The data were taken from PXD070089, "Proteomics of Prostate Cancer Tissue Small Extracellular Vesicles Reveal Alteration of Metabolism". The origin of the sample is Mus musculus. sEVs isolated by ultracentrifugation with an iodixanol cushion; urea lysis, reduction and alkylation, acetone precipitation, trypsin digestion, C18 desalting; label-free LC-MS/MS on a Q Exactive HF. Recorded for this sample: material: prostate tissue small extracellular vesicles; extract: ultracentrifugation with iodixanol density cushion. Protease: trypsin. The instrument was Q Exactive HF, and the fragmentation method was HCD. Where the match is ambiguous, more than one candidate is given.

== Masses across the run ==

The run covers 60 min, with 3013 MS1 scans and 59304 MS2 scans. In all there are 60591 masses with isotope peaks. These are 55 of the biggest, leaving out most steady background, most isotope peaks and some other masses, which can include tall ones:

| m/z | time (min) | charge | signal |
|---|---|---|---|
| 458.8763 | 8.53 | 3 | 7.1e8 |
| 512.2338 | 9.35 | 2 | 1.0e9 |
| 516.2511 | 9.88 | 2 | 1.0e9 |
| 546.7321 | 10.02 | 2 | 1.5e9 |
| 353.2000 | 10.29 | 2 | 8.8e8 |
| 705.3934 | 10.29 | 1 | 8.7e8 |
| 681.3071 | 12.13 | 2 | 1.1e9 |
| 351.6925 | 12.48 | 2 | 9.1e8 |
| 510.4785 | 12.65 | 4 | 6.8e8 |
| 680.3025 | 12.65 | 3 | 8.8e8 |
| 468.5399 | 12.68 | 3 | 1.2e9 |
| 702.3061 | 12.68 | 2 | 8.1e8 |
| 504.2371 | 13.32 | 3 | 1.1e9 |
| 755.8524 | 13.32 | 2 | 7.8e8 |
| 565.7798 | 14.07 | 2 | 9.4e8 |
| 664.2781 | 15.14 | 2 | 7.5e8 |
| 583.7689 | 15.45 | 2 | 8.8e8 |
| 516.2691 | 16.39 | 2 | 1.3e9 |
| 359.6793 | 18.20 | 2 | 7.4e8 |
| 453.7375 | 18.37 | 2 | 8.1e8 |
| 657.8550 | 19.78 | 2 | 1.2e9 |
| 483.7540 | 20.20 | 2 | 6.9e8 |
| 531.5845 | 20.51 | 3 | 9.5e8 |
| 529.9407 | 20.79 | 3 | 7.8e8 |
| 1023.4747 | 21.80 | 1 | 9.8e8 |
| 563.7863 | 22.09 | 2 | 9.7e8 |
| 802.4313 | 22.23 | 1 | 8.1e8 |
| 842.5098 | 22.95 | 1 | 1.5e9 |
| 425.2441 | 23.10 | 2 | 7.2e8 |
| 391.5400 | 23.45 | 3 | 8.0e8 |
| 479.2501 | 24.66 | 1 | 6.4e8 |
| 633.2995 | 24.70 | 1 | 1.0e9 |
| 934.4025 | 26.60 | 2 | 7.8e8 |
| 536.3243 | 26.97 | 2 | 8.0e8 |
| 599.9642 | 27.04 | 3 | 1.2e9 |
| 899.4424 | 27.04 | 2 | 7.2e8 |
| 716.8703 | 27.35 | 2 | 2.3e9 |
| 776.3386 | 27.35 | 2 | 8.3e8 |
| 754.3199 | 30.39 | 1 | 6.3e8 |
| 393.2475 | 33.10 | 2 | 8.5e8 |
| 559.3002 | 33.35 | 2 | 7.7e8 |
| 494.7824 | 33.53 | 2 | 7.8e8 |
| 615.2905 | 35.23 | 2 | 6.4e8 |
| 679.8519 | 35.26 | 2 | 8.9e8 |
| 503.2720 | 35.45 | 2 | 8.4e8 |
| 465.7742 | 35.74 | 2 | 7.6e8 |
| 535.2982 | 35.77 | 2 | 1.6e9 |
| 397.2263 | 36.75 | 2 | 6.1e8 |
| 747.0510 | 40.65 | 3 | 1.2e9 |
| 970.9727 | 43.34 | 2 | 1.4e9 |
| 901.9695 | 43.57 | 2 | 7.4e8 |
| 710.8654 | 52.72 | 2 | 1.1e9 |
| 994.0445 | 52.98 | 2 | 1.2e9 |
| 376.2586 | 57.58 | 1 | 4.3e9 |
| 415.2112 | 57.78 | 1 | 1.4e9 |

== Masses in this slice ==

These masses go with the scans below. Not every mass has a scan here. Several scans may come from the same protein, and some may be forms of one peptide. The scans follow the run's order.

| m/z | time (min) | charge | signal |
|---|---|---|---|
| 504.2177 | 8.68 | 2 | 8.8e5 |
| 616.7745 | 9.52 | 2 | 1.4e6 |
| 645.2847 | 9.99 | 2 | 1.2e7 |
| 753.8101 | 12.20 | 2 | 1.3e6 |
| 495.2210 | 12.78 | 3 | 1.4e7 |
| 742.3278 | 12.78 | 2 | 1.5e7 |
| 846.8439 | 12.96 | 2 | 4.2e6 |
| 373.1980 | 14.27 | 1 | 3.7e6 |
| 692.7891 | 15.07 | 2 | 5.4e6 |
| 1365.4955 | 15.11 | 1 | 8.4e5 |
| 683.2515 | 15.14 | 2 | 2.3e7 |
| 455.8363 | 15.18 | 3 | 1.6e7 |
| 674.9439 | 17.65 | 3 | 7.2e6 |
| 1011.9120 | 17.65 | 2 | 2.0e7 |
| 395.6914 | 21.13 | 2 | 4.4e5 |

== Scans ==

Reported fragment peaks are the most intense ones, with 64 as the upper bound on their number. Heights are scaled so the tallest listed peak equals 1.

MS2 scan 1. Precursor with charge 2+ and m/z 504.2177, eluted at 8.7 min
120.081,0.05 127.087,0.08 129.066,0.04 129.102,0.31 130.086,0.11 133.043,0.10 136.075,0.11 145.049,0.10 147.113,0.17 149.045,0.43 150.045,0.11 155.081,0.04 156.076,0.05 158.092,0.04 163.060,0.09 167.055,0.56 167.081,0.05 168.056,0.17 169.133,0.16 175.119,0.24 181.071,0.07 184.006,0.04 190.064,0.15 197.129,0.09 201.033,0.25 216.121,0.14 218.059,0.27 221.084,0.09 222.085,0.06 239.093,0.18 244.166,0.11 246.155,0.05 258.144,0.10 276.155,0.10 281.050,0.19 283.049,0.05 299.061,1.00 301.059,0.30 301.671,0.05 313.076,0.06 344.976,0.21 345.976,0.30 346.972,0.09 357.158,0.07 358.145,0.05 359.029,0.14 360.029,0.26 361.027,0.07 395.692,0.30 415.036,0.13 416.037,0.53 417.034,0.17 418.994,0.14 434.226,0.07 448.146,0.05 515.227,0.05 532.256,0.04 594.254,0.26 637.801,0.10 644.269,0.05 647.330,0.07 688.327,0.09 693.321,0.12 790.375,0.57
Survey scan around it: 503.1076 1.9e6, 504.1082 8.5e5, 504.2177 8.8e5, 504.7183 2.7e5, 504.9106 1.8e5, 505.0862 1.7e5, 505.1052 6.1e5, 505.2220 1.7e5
Fragment ions: 147.11 [y1]; 276.16 [y2]; 434.23 [y4]; 594.25 [y5]; 693.32 [y6]; 790.38 [y7]; 395.69 [y7(2+)]; 218.06 [b2]; 129.10 [y1-H2O]; 130.09 [y1-NH3]; 258.14 [y2-H2O]; 190.06 [a2]; 357.16 [C[Carbamidomethyl]PV internal]; 448.15 [C[Carbamidomethyl]SAE internal]; 515.23 [PVC[Carbamidomethyl]SA internal]; 644.27 [PVC[Carbamidomethyl]SAE internal]; 133.04 [C(cam) immonium]
Interpretation: GC[Carbamidomethyl]PVC[Carbamidomethyl]SAEK
ID confidence: high, 99%

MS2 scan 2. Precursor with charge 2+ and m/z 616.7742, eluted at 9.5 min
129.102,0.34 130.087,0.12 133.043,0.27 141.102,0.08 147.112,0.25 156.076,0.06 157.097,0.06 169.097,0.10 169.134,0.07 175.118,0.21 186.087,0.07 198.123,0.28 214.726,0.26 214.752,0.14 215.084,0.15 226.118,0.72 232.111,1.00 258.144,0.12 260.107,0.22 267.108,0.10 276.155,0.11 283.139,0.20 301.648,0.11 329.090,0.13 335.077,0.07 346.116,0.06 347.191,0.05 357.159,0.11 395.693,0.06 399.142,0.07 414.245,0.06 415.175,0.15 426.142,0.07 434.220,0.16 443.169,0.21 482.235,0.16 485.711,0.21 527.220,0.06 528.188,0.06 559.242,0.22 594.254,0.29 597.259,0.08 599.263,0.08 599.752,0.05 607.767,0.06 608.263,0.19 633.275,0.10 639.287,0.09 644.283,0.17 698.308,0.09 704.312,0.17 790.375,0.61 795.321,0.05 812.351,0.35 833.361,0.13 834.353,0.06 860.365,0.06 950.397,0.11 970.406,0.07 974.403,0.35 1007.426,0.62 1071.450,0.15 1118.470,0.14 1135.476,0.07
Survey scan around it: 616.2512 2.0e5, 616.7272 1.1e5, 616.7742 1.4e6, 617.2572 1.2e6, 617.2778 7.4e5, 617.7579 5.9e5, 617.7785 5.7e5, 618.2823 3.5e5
Relative to scan 1, the neutral mass is about 225.11 Da heavier. Recurring here: that scan's y1, y2, y4, y5, y7 and y7(2+). Shifted by that mass: that scan's b2 to 443.17 (b4 here).
Fragment ions: 147.11 [y1]; 276.16 [y2]; 347.19 [y3]; 434.22 [y4]; 594.25 [y5]; 790.38 [y7]; 395.69 [y7(2+)]; 950.40 [y8]; 1007.43 [y9]; 1135.48 [y10]; 226.12 [b2]; 283.14 [b3]; 443.17 [b4]; 639.29 [b6]; 129.10 [y1-H2O]; 130.09 [y1-NH3]; 258.14 [y2-H2O]; 559.24 [y10-H2O(2+)]; 426.14 [b4-NH3]; 198.12 [a2]; 415.18 [a4]; 607.77 [p-H2O(2+)]; 608.26 [p-NH3(2+)]; 186.09 [QG internal]; 232.11 [VC[Carbamidomethyl]-CO internal]; 260.11 [VC[Carbamidomethyl] internal]; 346.12 [QGC[Carbamidomethyl] internal]; 357.16 [C[Carbamidomethyl]PV internal]; 133.04 [C(cam) immonium]
Interpretation: PQGC[Carbamidomethyl]PVC[Carbamidomethyl]SAEK
ID confidence: high, 99%

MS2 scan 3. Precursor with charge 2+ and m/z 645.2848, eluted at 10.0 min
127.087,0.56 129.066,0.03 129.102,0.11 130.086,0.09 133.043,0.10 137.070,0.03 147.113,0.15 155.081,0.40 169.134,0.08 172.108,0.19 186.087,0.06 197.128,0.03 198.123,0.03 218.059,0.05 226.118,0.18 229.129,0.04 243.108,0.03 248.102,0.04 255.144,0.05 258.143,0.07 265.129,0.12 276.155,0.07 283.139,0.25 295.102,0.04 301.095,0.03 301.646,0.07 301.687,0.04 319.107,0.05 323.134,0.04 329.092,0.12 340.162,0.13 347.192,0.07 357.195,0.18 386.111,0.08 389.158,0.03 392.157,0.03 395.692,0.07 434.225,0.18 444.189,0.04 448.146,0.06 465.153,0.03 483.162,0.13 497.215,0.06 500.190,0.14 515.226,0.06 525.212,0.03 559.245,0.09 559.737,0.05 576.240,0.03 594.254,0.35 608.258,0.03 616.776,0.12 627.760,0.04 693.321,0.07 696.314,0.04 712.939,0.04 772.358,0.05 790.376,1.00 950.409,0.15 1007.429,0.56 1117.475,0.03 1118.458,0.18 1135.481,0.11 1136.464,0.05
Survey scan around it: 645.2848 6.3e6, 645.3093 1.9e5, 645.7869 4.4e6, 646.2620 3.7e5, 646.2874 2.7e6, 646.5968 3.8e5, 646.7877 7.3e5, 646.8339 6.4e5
Relative to scan 2, this peptide measures about 57.02 Da heavier. The peaks in common include scan 2's y3, y4, y5, y7, y7(2+), y8, y9 and y10. Moved by the same mass: that scan's b2 to 283.14 (b3 here), b3 to 340.16 (b4 here), b4 to 500.19 (b5 here), b6 to 696.31 (b7 here).
Fragment ions: 147.11 [y1]; 276.16 [y2]; 347.19 [y3]; 434.23 [y4]; 594.25 [y5]; 693.32 [y6]; 790.38 [y7]; 395.69 [y7(2+)]; 950.41 [y8]; 1007.43 [y9]; 1135.48 [y10]; 616.78 [y11(2+)]; 155.08 [b2]; 283.14 [b3]; 340.16 [b4]; 500.19 [b5]; 696.31 [b7]; 129.10 [y1-H2O]; 130.09 [y1-NH3]; 258.14 [y2-H2O]; 576.24 [y5-H2O]; 772.36 [y7-H2O]; 1117.48 [y10-H2O]; 1118.46 [y10-NH3]; 559.25 [y10-H2O(2+)]; 559.74 [y10-NH3(2+)]; 608.26 [y11-NH3(2+)]; 137.07 [b2-H2O]; 265.13 [b3-H2O]; 323.13 [b4-NH3]; 483.16 [b5-NH3]; 127.09 [a2]; 255.14 [a3]; 169.13 [PV-CO internal]; 186.09 [QG internal]; 197.13 [PV internal]; 198.12 [PQ-CO internal]; 218.06 [GC[Carbamidomethyl] internal]; 226.12 [PQ internal]; 301.10 [C[Carbamidomethyl]SA-H2O internal]; 319.11 [C[Carbamidomethyl]SA internal]; 444.19 [PVC[Carbamidomethyl]S internal]; 448.15 [C[Carbamidomethyl]SAE internal]; 515.23 [PVC[Carbamidomethyl]SA internal]; 133.04 [C(cam) immonium]
Interpretation: GPQGC[Carbamidomethyl]PVC[Carbamidomethyl]SAEK
ID confidence: high, 99%

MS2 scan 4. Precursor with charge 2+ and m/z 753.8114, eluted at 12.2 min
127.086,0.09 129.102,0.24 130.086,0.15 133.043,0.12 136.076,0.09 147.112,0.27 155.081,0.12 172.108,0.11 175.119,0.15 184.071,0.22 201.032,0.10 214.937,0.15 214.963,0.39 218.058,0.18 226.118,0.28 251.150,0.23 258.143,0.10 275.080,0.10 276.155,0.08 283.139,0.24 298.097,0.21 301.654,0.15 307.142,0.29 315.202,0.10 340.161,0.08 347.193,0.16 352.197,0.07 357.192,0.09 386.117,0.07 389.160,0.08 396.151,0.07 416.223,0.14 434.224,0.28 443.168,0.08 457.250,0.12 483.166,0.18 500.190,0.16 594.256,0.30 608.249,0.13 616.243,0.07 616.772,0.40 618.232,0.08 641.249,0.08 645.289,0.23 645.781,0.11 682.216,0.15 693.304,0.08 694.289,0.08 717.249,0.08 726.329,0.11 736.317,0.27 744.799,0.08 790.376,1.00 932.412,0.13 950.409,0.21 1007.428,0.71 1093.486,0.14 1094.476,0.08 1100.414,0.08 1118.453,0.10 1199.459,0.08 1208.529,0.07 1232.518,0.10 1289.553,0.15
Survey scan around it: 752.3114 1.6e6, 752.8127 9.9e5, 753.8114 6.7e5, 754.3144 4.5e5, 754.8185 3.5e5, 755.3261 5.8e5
Relative to scan 3, this peptide measures about 217.05 Da heavier. The peaks in common include that scan's y2, y3, y4, y5, y7, y8, y9 and y11(2+). Shifted by that mass: scan 3's b3 to 500.19 (b5 here), b5 to 717.25 (b7 here).
Fragment ions: 147.11 [y1]; 276.16 [y2]; 347.19 [y3]; 434.22 [y4]; 594.26 [y5]; 790.38 [y7]; 950.41 [y8]; 1007.43 [y9]; 1232.52 [y11]; 616.77 [y11(2+)]; 1289.55 [y12]; 645.29 [y12(2+)]; 218.06 [b2]; 275.08 [b3]; 500.19 [b5]; 717.25 [b7]; 129.10 [y1-H2O]; 130.09 [y1-NH3]; 258.14 [y2-H2O]; 932.41 [y8-H2O]; 1118.45 [y10-NH3]; 608.25 [y11-NH3(2+)]; 483.17 [b5-NH3]; 744.80 [p-H2O(2+)]; 127.09 [GP-CO internal]; 155.08 [GP internal]; 226.12 [PQ internal]; 283.14 [GPQ internal]; 340.16 [GPQG internal]; 443.17 [C[Carbamidomethyl]GPQ internal]; 133.04 [C(cam) immonium]
Interpretation: GC[Carbamidomethyl]GPQGC[Carbamidomethyl]PVC[Carbamidomethyl]SAEK
ID confidence: high, 99%

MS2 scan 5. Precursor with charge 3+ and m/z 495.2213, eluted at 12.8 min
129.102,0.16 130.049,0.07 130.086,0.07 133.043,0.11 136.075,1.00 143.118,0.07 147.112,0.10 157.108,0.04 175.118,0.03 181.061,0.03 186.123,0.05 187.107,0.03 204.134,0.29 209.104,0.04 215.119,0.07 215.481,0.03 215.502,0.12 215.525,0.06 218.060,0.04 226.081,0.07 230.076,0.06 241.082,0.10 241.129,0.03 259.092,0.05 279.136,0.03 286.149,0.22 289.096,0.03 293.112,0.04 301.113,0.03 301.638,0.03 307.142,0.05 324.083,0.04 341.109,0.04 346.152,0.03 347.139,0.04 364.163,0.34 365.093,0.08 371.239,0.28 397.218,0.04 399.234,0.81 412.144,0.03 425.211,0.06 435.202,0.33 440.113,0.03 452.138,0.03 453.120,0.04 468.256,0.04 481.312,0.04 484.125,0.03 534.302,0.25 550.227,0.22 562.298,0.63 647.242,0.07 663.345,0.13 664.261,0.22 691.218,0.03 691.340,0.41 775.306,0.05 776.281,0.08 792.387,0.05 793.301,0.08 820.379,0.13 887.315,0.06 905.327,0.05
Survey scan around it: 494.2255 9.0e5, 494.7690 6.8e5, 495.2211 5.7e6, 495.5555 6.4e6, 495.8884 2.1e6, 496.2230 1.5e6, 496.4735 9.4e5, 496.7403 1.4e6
Fragment ions: 147.11 [y1]; 204.13 [y2]; 364.16 [y3]; 435.20 [y4]; 550.23 [y5]; 286.15 [b2]; 399.23 [b3]; 562.30 [b4]; 691.34 [b5]; 820.38 [b6]; 129.10 [y1-H2O]; 130.09 [y1-NH3]; 186.12 [y2-H2O]; 187.11 [y2-NH3]; 346.15 [y3-H2O]; 347.14 [y3-NH3]; 647.24 [y6-NH3]; 775.31 [y7-H2O]; 776.28 [y7-NH3]; 905.33 [y8-NH3]; 371.24 [a3]; 534.30 [a4]; 663.35 [a5]; 792.39 [a6]; 218.06 [C[Carbamidomethyl]G internal]; 230.08 [ND internal]; 241.08 [EE-H2O internal]; 259.09 [EE internal]; 289.10 [AC[Carbamidomethyl]G internal]; 293.11 [YE internal]; 301.11 [NDA internal]; 133.04 [C(cam) immonium]; 136.08 [Y immonium]
Interpretation: RELYEENDAC[Carbamidomethyl]GK
ID confidence: high, 99%

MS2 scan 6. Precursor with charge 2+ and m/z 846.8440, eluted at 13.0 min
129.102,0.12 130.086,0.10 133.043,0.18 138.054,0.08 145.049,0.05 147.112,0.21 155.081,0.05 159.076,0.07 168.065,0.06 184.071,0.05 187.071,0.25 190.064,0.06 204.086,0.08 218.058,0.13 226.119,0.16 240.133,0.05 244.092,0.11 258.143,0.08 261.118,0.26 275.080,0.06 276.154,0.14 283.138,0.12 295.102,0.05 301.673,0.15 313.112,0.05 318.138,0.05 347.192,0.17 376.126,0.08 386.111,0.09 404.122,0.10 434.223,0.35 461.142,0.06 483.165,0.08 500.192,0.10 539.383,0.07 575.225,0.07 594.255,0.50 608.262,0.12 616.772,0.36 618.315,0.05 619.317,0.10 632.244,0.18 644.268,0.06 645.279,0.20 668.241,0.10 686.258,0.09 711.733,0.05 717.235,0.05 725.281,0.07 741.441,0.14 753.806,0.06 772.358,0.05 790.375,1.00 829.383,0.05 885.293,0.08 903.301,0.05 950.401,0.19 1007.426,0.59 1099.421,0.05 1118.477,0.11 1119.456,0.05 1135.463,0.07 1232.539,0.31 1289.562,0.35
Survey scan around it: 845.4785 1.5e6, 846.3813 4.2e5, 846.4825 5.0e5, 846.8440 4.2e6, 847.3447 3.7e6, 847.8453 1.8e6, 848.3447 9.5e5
Against scan 4, the neutral mass is about 186.07 Da heavier. Shared peaks include that scan's y5, y7, y8, y9, y11, y11(2+), y12 and y12(2+). Moved by the same mass: that scan's b2 to 404.12 (b4 here), b3 to 461.14 (b5 here), b5 to 686.26 (b7 here), b7 to 903.30 (b9 here).
Fragment ions: 147.11 [y1]; 276.15 [y2]; 347.19 [y3]; 434.22 [y4]; 594.26 [y5]; 790.38 [y7]; 950.40 [y8]; 1007.43 [y9]; 1232.54 [y11]; 616.77 [y11(2+)]; 1289.56 [y12]; 645.28 [y12(2+)]; 753.81 [y14(2+)]; 187.07 [b2]; 244.09 [b3]; 404.12 [b4]; 461.14 [b5]; 686.26 [b7]; 903.30 [b9]; 1099.42 [b11]; 129.10 [y1-H2O]; 130.09 [y1-NH3]; 258.14 [y2-H2O]; 772.36 [y7-H2O]; 608.26 [y11-NH3(2+)]; 386.11 [b4-H2O]; 668.24 [b7-H2O]; 885.29 [b9-H2O]; 159.08 [a2]; 376.13 [a4]; 155.08 [GP internal]; 190.06 [GC[Carbamidomethyl]-CO internal]; 218.06 [GC[Carbamidomethyl] internal]; 226.12 [PQ internal]; 275.08 [GC[Carbamidomethyl]G internal]; 283.14 [GPQ internal]; 644.27 [PVC[Carbamidomethyl]SAE internal]; 133.04 [C(cam) immonium]
Interpretation: GEGC[Carbamidomethyl]GPQGC[Carbamidomethyl]PVC[Carbamidomethyl]SAEK
ID confidence: high, 99%

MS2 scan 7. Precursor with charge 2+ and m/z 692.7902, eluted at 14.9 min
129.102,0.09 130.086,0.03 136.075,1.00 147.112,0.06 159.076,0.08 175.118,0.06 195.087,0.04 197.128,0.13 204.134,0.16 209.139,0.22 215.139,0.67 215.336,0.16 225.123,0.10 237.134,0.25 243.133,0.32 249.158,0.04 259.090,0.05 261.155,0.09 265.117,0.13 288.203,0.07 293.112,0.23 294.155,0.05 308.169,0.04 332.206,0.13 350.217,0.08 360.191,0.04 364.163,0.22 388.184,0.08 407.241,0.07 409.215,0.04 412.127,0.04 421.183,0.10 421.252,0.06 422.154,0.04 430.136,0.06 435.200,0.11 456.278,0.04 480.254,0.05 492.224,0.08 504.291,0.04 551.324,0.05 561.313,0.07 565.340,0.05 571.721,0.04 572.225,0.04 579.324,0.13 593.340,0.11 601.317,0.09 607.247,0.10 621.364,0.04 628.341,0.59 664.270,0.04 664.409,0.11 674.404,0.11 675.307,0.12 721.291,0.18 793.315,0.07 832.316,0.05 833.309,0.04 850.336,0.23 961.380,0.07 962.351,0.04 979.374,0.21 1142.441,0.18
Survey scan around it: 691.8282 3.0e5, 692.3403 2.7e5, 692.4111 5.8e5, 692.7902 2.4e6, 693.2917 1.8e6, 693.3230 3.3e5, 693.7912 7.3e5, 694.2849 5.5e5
Compared with scan 5, the neutral mass is about 99.08 Da lighter. The peaks in common include that scan's y1, y2, y3 and y4.
Fragment ions: 147.11 [y1]; 204.13 [y2]; 364.16 [y3]; 435.20 [y4]; 607.25 [y5]; 721.29 [y6]; 850.34 [y7]; 979.37 [y8]; 1142.44 [y9]; 571.72 [y9(2+)]; 243.13 [b2]; 129.10 [y1-H2O]; 130.09 [y1-NH3]; 832.32 [y7-H2O]; 833.31 [y7-NH3]; 962.35 [y8-NH3]; 225.12 [b2-H2O]; 388.18 [b3-H2O]; 215.14 [a2]; 259.09 [EE internal]; 265.12 [YE-CO internal]; 293.11 [YE internal]; 422.15 [YEE internal]; 136.08 [Y immonium]; 572.23 [y9(2+) M+1]
Interpretation: ELYEEND[Carbamidomethyl]AC[Carbamidomethyl]GK
ID confidence: medium, 70%
Runners-up: none of these (very low, 30%)

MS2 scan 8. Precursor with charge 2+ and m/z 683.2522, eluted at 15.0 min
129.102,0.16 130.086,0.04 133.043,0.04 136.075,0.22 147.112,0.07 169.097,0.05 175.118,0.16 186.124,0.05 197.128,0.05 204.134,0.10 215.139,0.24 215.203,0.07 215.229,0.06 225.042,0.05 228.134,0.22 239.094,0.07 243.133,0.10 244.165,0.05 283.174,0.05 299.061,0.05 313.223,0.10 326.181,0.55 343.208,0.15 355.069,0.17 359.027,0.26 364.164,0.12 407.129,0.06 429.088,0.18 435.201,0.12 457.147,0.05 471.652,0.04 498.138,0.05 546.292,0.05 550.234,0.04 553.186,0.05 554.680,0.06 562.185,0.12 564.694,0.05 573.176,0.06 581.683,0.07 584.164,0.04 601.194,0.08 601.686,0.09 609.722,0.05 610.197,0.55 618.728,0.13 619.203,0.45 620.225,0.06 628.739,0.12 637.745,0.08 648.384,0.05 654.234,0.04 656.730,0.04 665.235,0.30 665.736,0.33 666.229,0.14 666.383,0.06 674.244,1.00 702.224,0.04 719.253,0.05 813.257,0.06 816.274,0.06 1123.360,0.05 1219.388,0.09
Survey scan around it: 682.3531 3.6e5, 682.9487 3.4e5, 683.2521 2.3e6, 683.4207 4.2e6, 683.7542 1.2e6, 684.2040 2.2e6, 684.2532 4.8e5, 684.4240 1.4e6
Compared with scan 5, this peptide measures about 118.15 Da lighter. Recurring here: that scan's y1, y2, y3, y4 and y5. Shifted by that mass: scan 5's b6 to 702.22 (b5 here).
Fragment ions: 147.11 [y1]; 204.13 [y2]; 364.16 [y3]; 435.20 [y4]; 550.23 [y5]; 1123.36 [y9]; 562.19 [y9(2+)]; 618.73 [y10(2+)]; 243.13 [b2]; 702.22 [b5]; 816.27 [b6]; 1219.39 [b10]; 129.10 [y1-H2O]; 130.09 [y1-NH3]; 186.12 [y2-H2O]; 471.65 [y8-H2O(2+)]; 553.19 [y9-H2O(2+)]; 609.72 [y10-H2O(2+)]; 215.14 [a2]; 674.24 [p-H2O(2+)]; 133.04 [C(cam) immonium]; 136.08 [Y immonium]
Interpretation: ELYEENDAC[Carbamidomethyl]GK with a calcium ion in place of two protons (+37.947 Da) (unlocalised)
ID confidence: fairly high, 90%

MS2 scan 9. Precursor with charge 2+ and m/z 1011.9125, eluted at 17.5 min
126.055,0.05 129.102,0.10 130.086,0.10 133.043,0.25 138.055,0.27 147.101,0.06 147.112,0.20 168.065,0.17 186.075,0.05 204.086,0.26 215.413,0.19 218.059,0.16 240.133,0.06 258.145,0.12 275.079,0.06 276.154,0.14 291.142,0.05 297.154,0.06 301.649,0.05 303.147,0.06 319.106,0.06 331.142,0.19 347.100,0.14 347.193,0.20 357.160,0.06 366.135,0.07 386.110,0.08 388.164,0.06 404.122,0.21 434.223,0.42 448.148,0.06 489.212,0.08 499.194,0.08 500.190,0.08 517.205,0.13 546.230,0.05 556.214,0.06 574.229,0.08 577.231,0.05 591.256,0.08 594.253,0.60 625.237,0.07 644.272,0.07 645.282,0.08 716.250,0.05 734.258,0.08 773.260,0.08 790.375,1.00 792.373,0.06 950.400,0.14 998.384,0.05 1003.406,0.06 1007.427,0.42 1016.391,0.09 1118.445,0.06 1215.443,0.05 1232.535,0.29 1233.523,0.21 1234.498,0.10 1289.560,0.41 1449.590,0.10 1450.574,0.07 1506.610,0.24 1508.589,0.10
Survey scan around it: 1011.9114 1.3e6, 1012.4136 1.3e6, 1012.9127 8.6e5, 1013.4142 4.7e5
Compared with scan 6, this peptide measures about 330.14 Da heavier. The peaks in common include scan 6's y4, y5, y7, y8, y9, y11, y12 and y12(2+). Moved by the same mass: that scan's b2 to 517.21 (b5 here), b3 to 574.23 (b6 here), b4 to 734.26 (b7 here), b7 to 1016.39 (b10 here).
Fragment ions: 147.11 [y1]; 276.15 [y2]; 347.19 [y3]; 434.22 [y4]; 594.25 [y5]; 790.38 [y7]; 950.40 [y8]; 1007.43 [y9]; 1232.54 [y11]; 1289.56 [y12]; 645.28 [y12(2+)]; 1449.59 [y13]; 1506.61 [y14]; 331.14 [b3]; 388.16 [b4]; 517.21 [b5]; 574.23 [b6]; 734.26 [b7]; 1016.39 [b10]; 129.10 [y1-H2O]; 130.09 [y1-NH3]; 258.15 [y2-H2O]; 577.23 [y5-NH3]; 1118.45 [y10-NH3]; 499.19 [b5-H2O]; 556.21 [b6-H2O]; 716.25 [b7-H2O]; 773.26 [b8-H2O]; 998.38 [b10-H2O]; 1215.44 [b12-H2O]; 303.15 [a3]; 489.21 [a5]; 546.23 [a6]; 218.06 [GC[Carbamidomethyl] internal]; 275.08 [GC[Carbamidomethyl]G internal]; 319.11 [C[Carbamidomethyl]SA internal]; 347.10 [C[Carbamidomethyl]GE internal]; 357.16 [C[Carbamidomethyl]PV internal]; 404.12 [GC[Carbamidomethyl]GE internal]; 448.15 [C[Carbamidomethyl]SAE internal]; 644.27 [PVC[Carbamidomethyl]SAE internal]; 133.04 [C(cam) immonium]
Interpretation: LGC[Carbamidomethyl]GEGC[Carbamidomethyl]GPQGC[Carbamidomethyl]PVC[Carbamidomethyl]SAEK
ID confidence: high, 99%

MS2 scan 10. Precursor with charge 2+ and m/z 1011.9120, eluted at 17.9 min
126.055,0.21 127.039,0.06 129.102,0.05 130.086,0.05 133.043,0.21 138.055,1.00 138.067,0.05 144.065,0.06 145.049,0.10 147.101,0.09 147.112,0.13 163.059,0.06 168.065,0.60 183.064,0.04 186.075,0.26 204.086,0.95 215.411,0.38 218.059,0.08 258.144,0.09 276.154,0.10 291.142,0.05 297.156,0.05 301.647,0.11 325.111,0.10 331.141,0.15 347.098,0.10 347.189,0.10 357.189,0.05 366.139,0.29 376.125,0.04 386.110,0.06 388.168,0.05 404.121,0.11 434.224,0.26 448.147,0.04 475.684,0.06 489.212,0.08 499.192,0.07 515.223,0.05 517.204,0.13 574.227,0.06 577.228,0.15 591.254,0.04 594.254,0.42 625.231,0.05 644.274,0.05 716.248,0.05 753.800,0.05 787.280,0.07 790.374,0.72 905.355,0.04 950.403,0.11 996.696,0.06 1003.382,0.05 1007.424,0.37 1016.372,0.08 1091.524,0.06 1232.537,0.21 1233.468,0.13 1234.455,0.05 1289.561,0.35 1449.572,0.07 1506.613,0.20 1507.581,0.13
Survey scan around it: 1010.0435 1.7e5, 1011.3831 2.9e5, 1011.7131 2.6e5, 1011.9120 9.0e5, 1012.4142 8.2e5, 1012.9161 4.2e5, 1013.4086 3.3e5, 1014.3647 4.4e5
Same precursor as scan 9 and at about the same time. Shared peaks include scan 9's y5, y7, y8, y9, y11, y12, y13 and y14.
Fragment ions: 147.11 [y1]; 276.15 [y2]; 347.19 [y3]; 434.22 [y4]; 594.25 [y5]; 790.37 [y7]; 950.40 [y8]; 1007.42 [y9]; 1232.54 [y11]; 1289.56 [y12]; 1449.57 [y13]; 1506.61 [y14]; 753.80 [y14(2+)]; 331.14 [b3]; 388.17 [b4]; 517.20 [b5]; 574.23 [b6]; 129.10 [y1-H2O]; 130.09 [y1-NH3]; 258.14 [y2-H2O]; 577.23 [y5-NH3]; 499.19 [b5-H2O]; 716.25 [b7-H2O]; 489.21 [a5]; 1003.38 [p-NH3(2+)]; 218.06 [GC[Carbamidomethyl] internal]; 347.10 [C[Carbamidomethyl]GE internal]; 404.12 [GC[Carbamidomethyl]GE internal]; 448.15 [C[Carbamidomethyl]SAE internal]; 515.22 [PVC[Carbamidomethyl]SA internal]; 133.04 [C(cam) immonium]
Interpretation: LGC[Carbamidomethyl]GEGC[Carbamidomethyl]GPQGC[Carbamidomethyl]PVC[Carbamidomethyl]SAEK
ID confidence: high, 99%

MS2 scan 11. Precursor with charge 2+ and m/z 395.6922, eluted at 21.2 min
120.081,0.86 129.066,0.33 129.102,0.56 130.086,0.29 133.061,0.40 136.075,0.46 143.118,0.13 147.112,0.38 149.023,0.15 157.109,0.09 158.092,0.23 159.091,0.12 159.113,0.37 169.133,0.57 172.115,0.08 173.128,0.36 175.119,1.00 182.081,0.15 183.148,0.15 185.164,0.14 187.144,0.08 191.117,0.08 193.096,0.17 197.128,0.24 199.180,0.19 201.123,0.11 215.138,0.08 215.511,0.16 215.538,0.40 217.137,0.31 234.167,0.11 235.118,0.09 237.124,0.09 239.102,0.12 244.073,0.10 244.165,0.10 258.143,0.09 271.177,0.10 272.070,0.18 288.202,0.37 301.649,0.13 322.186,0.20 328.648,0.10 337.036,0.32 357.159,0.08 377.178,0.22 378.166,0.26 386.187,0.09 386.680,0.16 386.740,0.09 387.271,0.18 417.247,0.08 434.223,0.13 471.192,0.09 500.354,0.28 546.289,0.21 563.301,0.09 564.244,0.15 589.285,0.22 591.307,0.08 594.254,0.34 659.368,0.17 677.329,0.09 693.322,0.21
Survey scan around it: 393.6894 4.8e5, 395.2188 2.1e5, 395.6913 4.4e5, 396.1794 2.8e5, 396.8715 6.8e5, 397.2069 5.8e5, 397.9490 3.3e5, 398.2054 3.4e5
Compared with scan 1, the neutral mass is about 217.05 Da lighter. Shared peaks include that scan's y1, y4, y5 and y6.
Fragment ions: 147.11 [y1]; 434.22 [y4]; 594.25 [y5]; 693.32 [y6]; 197.13 [b2]; 357.16 [b3]; 129.10 [y1-H2O]; 130.09 [y1-NH3]; 258.14 [y2-H2O]; 169.13 [a2]
Interpretation: PVC[Carbamidomethyl]SAEK
ID confidence: fairly high, 90%

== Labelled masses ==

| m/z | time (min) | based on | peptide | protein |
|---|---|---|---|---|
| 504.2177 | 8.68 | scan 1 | GC[Carbamidomethyl]PVC[Carbamidomethyl]SAEK | Fcgbpl1 |
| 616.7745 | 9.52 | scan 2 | PQGC[Carbamidomethyl]PVC[Carbamidomethyl]SAEK | Fcgbpl1 |
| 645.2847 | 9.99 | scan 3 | GPQGC[Carbamidomethyl]PVC[Carbamidomethyl]SAEK | Fcgbpl1 |
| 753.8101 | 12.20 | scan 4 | GC[Carbamidomethyl]GPQGC[Carbamidomethyl]PVC[Carbamidomethyl]SAEK | Fcgbpl1 |
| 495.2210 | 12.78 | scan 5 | RELYEENDAC[Carbamidomethyl]GK | Fcgbpl1 |
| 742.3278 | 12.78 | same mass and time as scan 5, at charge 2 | RELYEENDAC[Carbamidomethyl]GK | Fcgbpl1 |
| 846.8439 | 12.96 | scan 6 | GEGC[Carbamidomethyl]GPQGC[Carbamidomethyl]PVC[Carbamidomethyl]SAEK | Fcgbpl1 |
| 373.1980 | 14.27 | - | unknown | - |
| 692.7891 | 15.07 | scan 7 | ELYEEND[Carbamidomethyl]AC[Carbamidomethyl]GK (uncertain) | Fcgbpl1, if the peptide is right |
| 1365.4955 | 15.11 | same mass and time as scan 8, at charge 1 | ELYEENDAC[Carbamidomethyl]GK with a calcium ion in place of two protons (+37.947 Da) (unlocalised) | Fcgbpl1 |
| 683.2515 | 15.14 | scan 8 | ELYEENDAC[Carbamidomethyl]GK + a calcium ion in place of two protons (+37.947 Da) (site open) | Fcgbpl1 |
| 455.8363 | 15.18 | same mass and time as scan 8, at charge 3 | ELYEENDAC[Carbamidomethyl]GK plus a calcium ion in place of two protons (+37.947 Da), site not determined | Fcgbpl1 |
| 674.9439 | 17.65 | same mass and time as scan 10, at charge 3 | LGC[Carbamidomethyl]GEGC[Carbamidomethyl]GPQGC[Carbamidomethyl]PVC[Carbamidomethyl]SAEK | Fcgbpl1 |
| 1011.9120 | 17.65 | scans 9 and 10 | LGC[Carbamidomethyl]GEGC[Carbamidomethyl]GPQGC[Carbamidomethyl]PVC[Carbamidomethyl]SAEK | Fcgbpl1 |
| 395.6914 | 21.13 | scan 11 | PVC[Carbamidomethyl]SAEK | Fcgbpl1 |

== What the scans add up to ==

- Scans 1, 2, 3, 4, 5, 6, 8, 9, 10 and 11: 9 peptides of Mucin-2 (Fcgbpl1, E9PVG8). These scans cover residues 2198-2228 of its 2581 residues. Scan 7 may belong here too.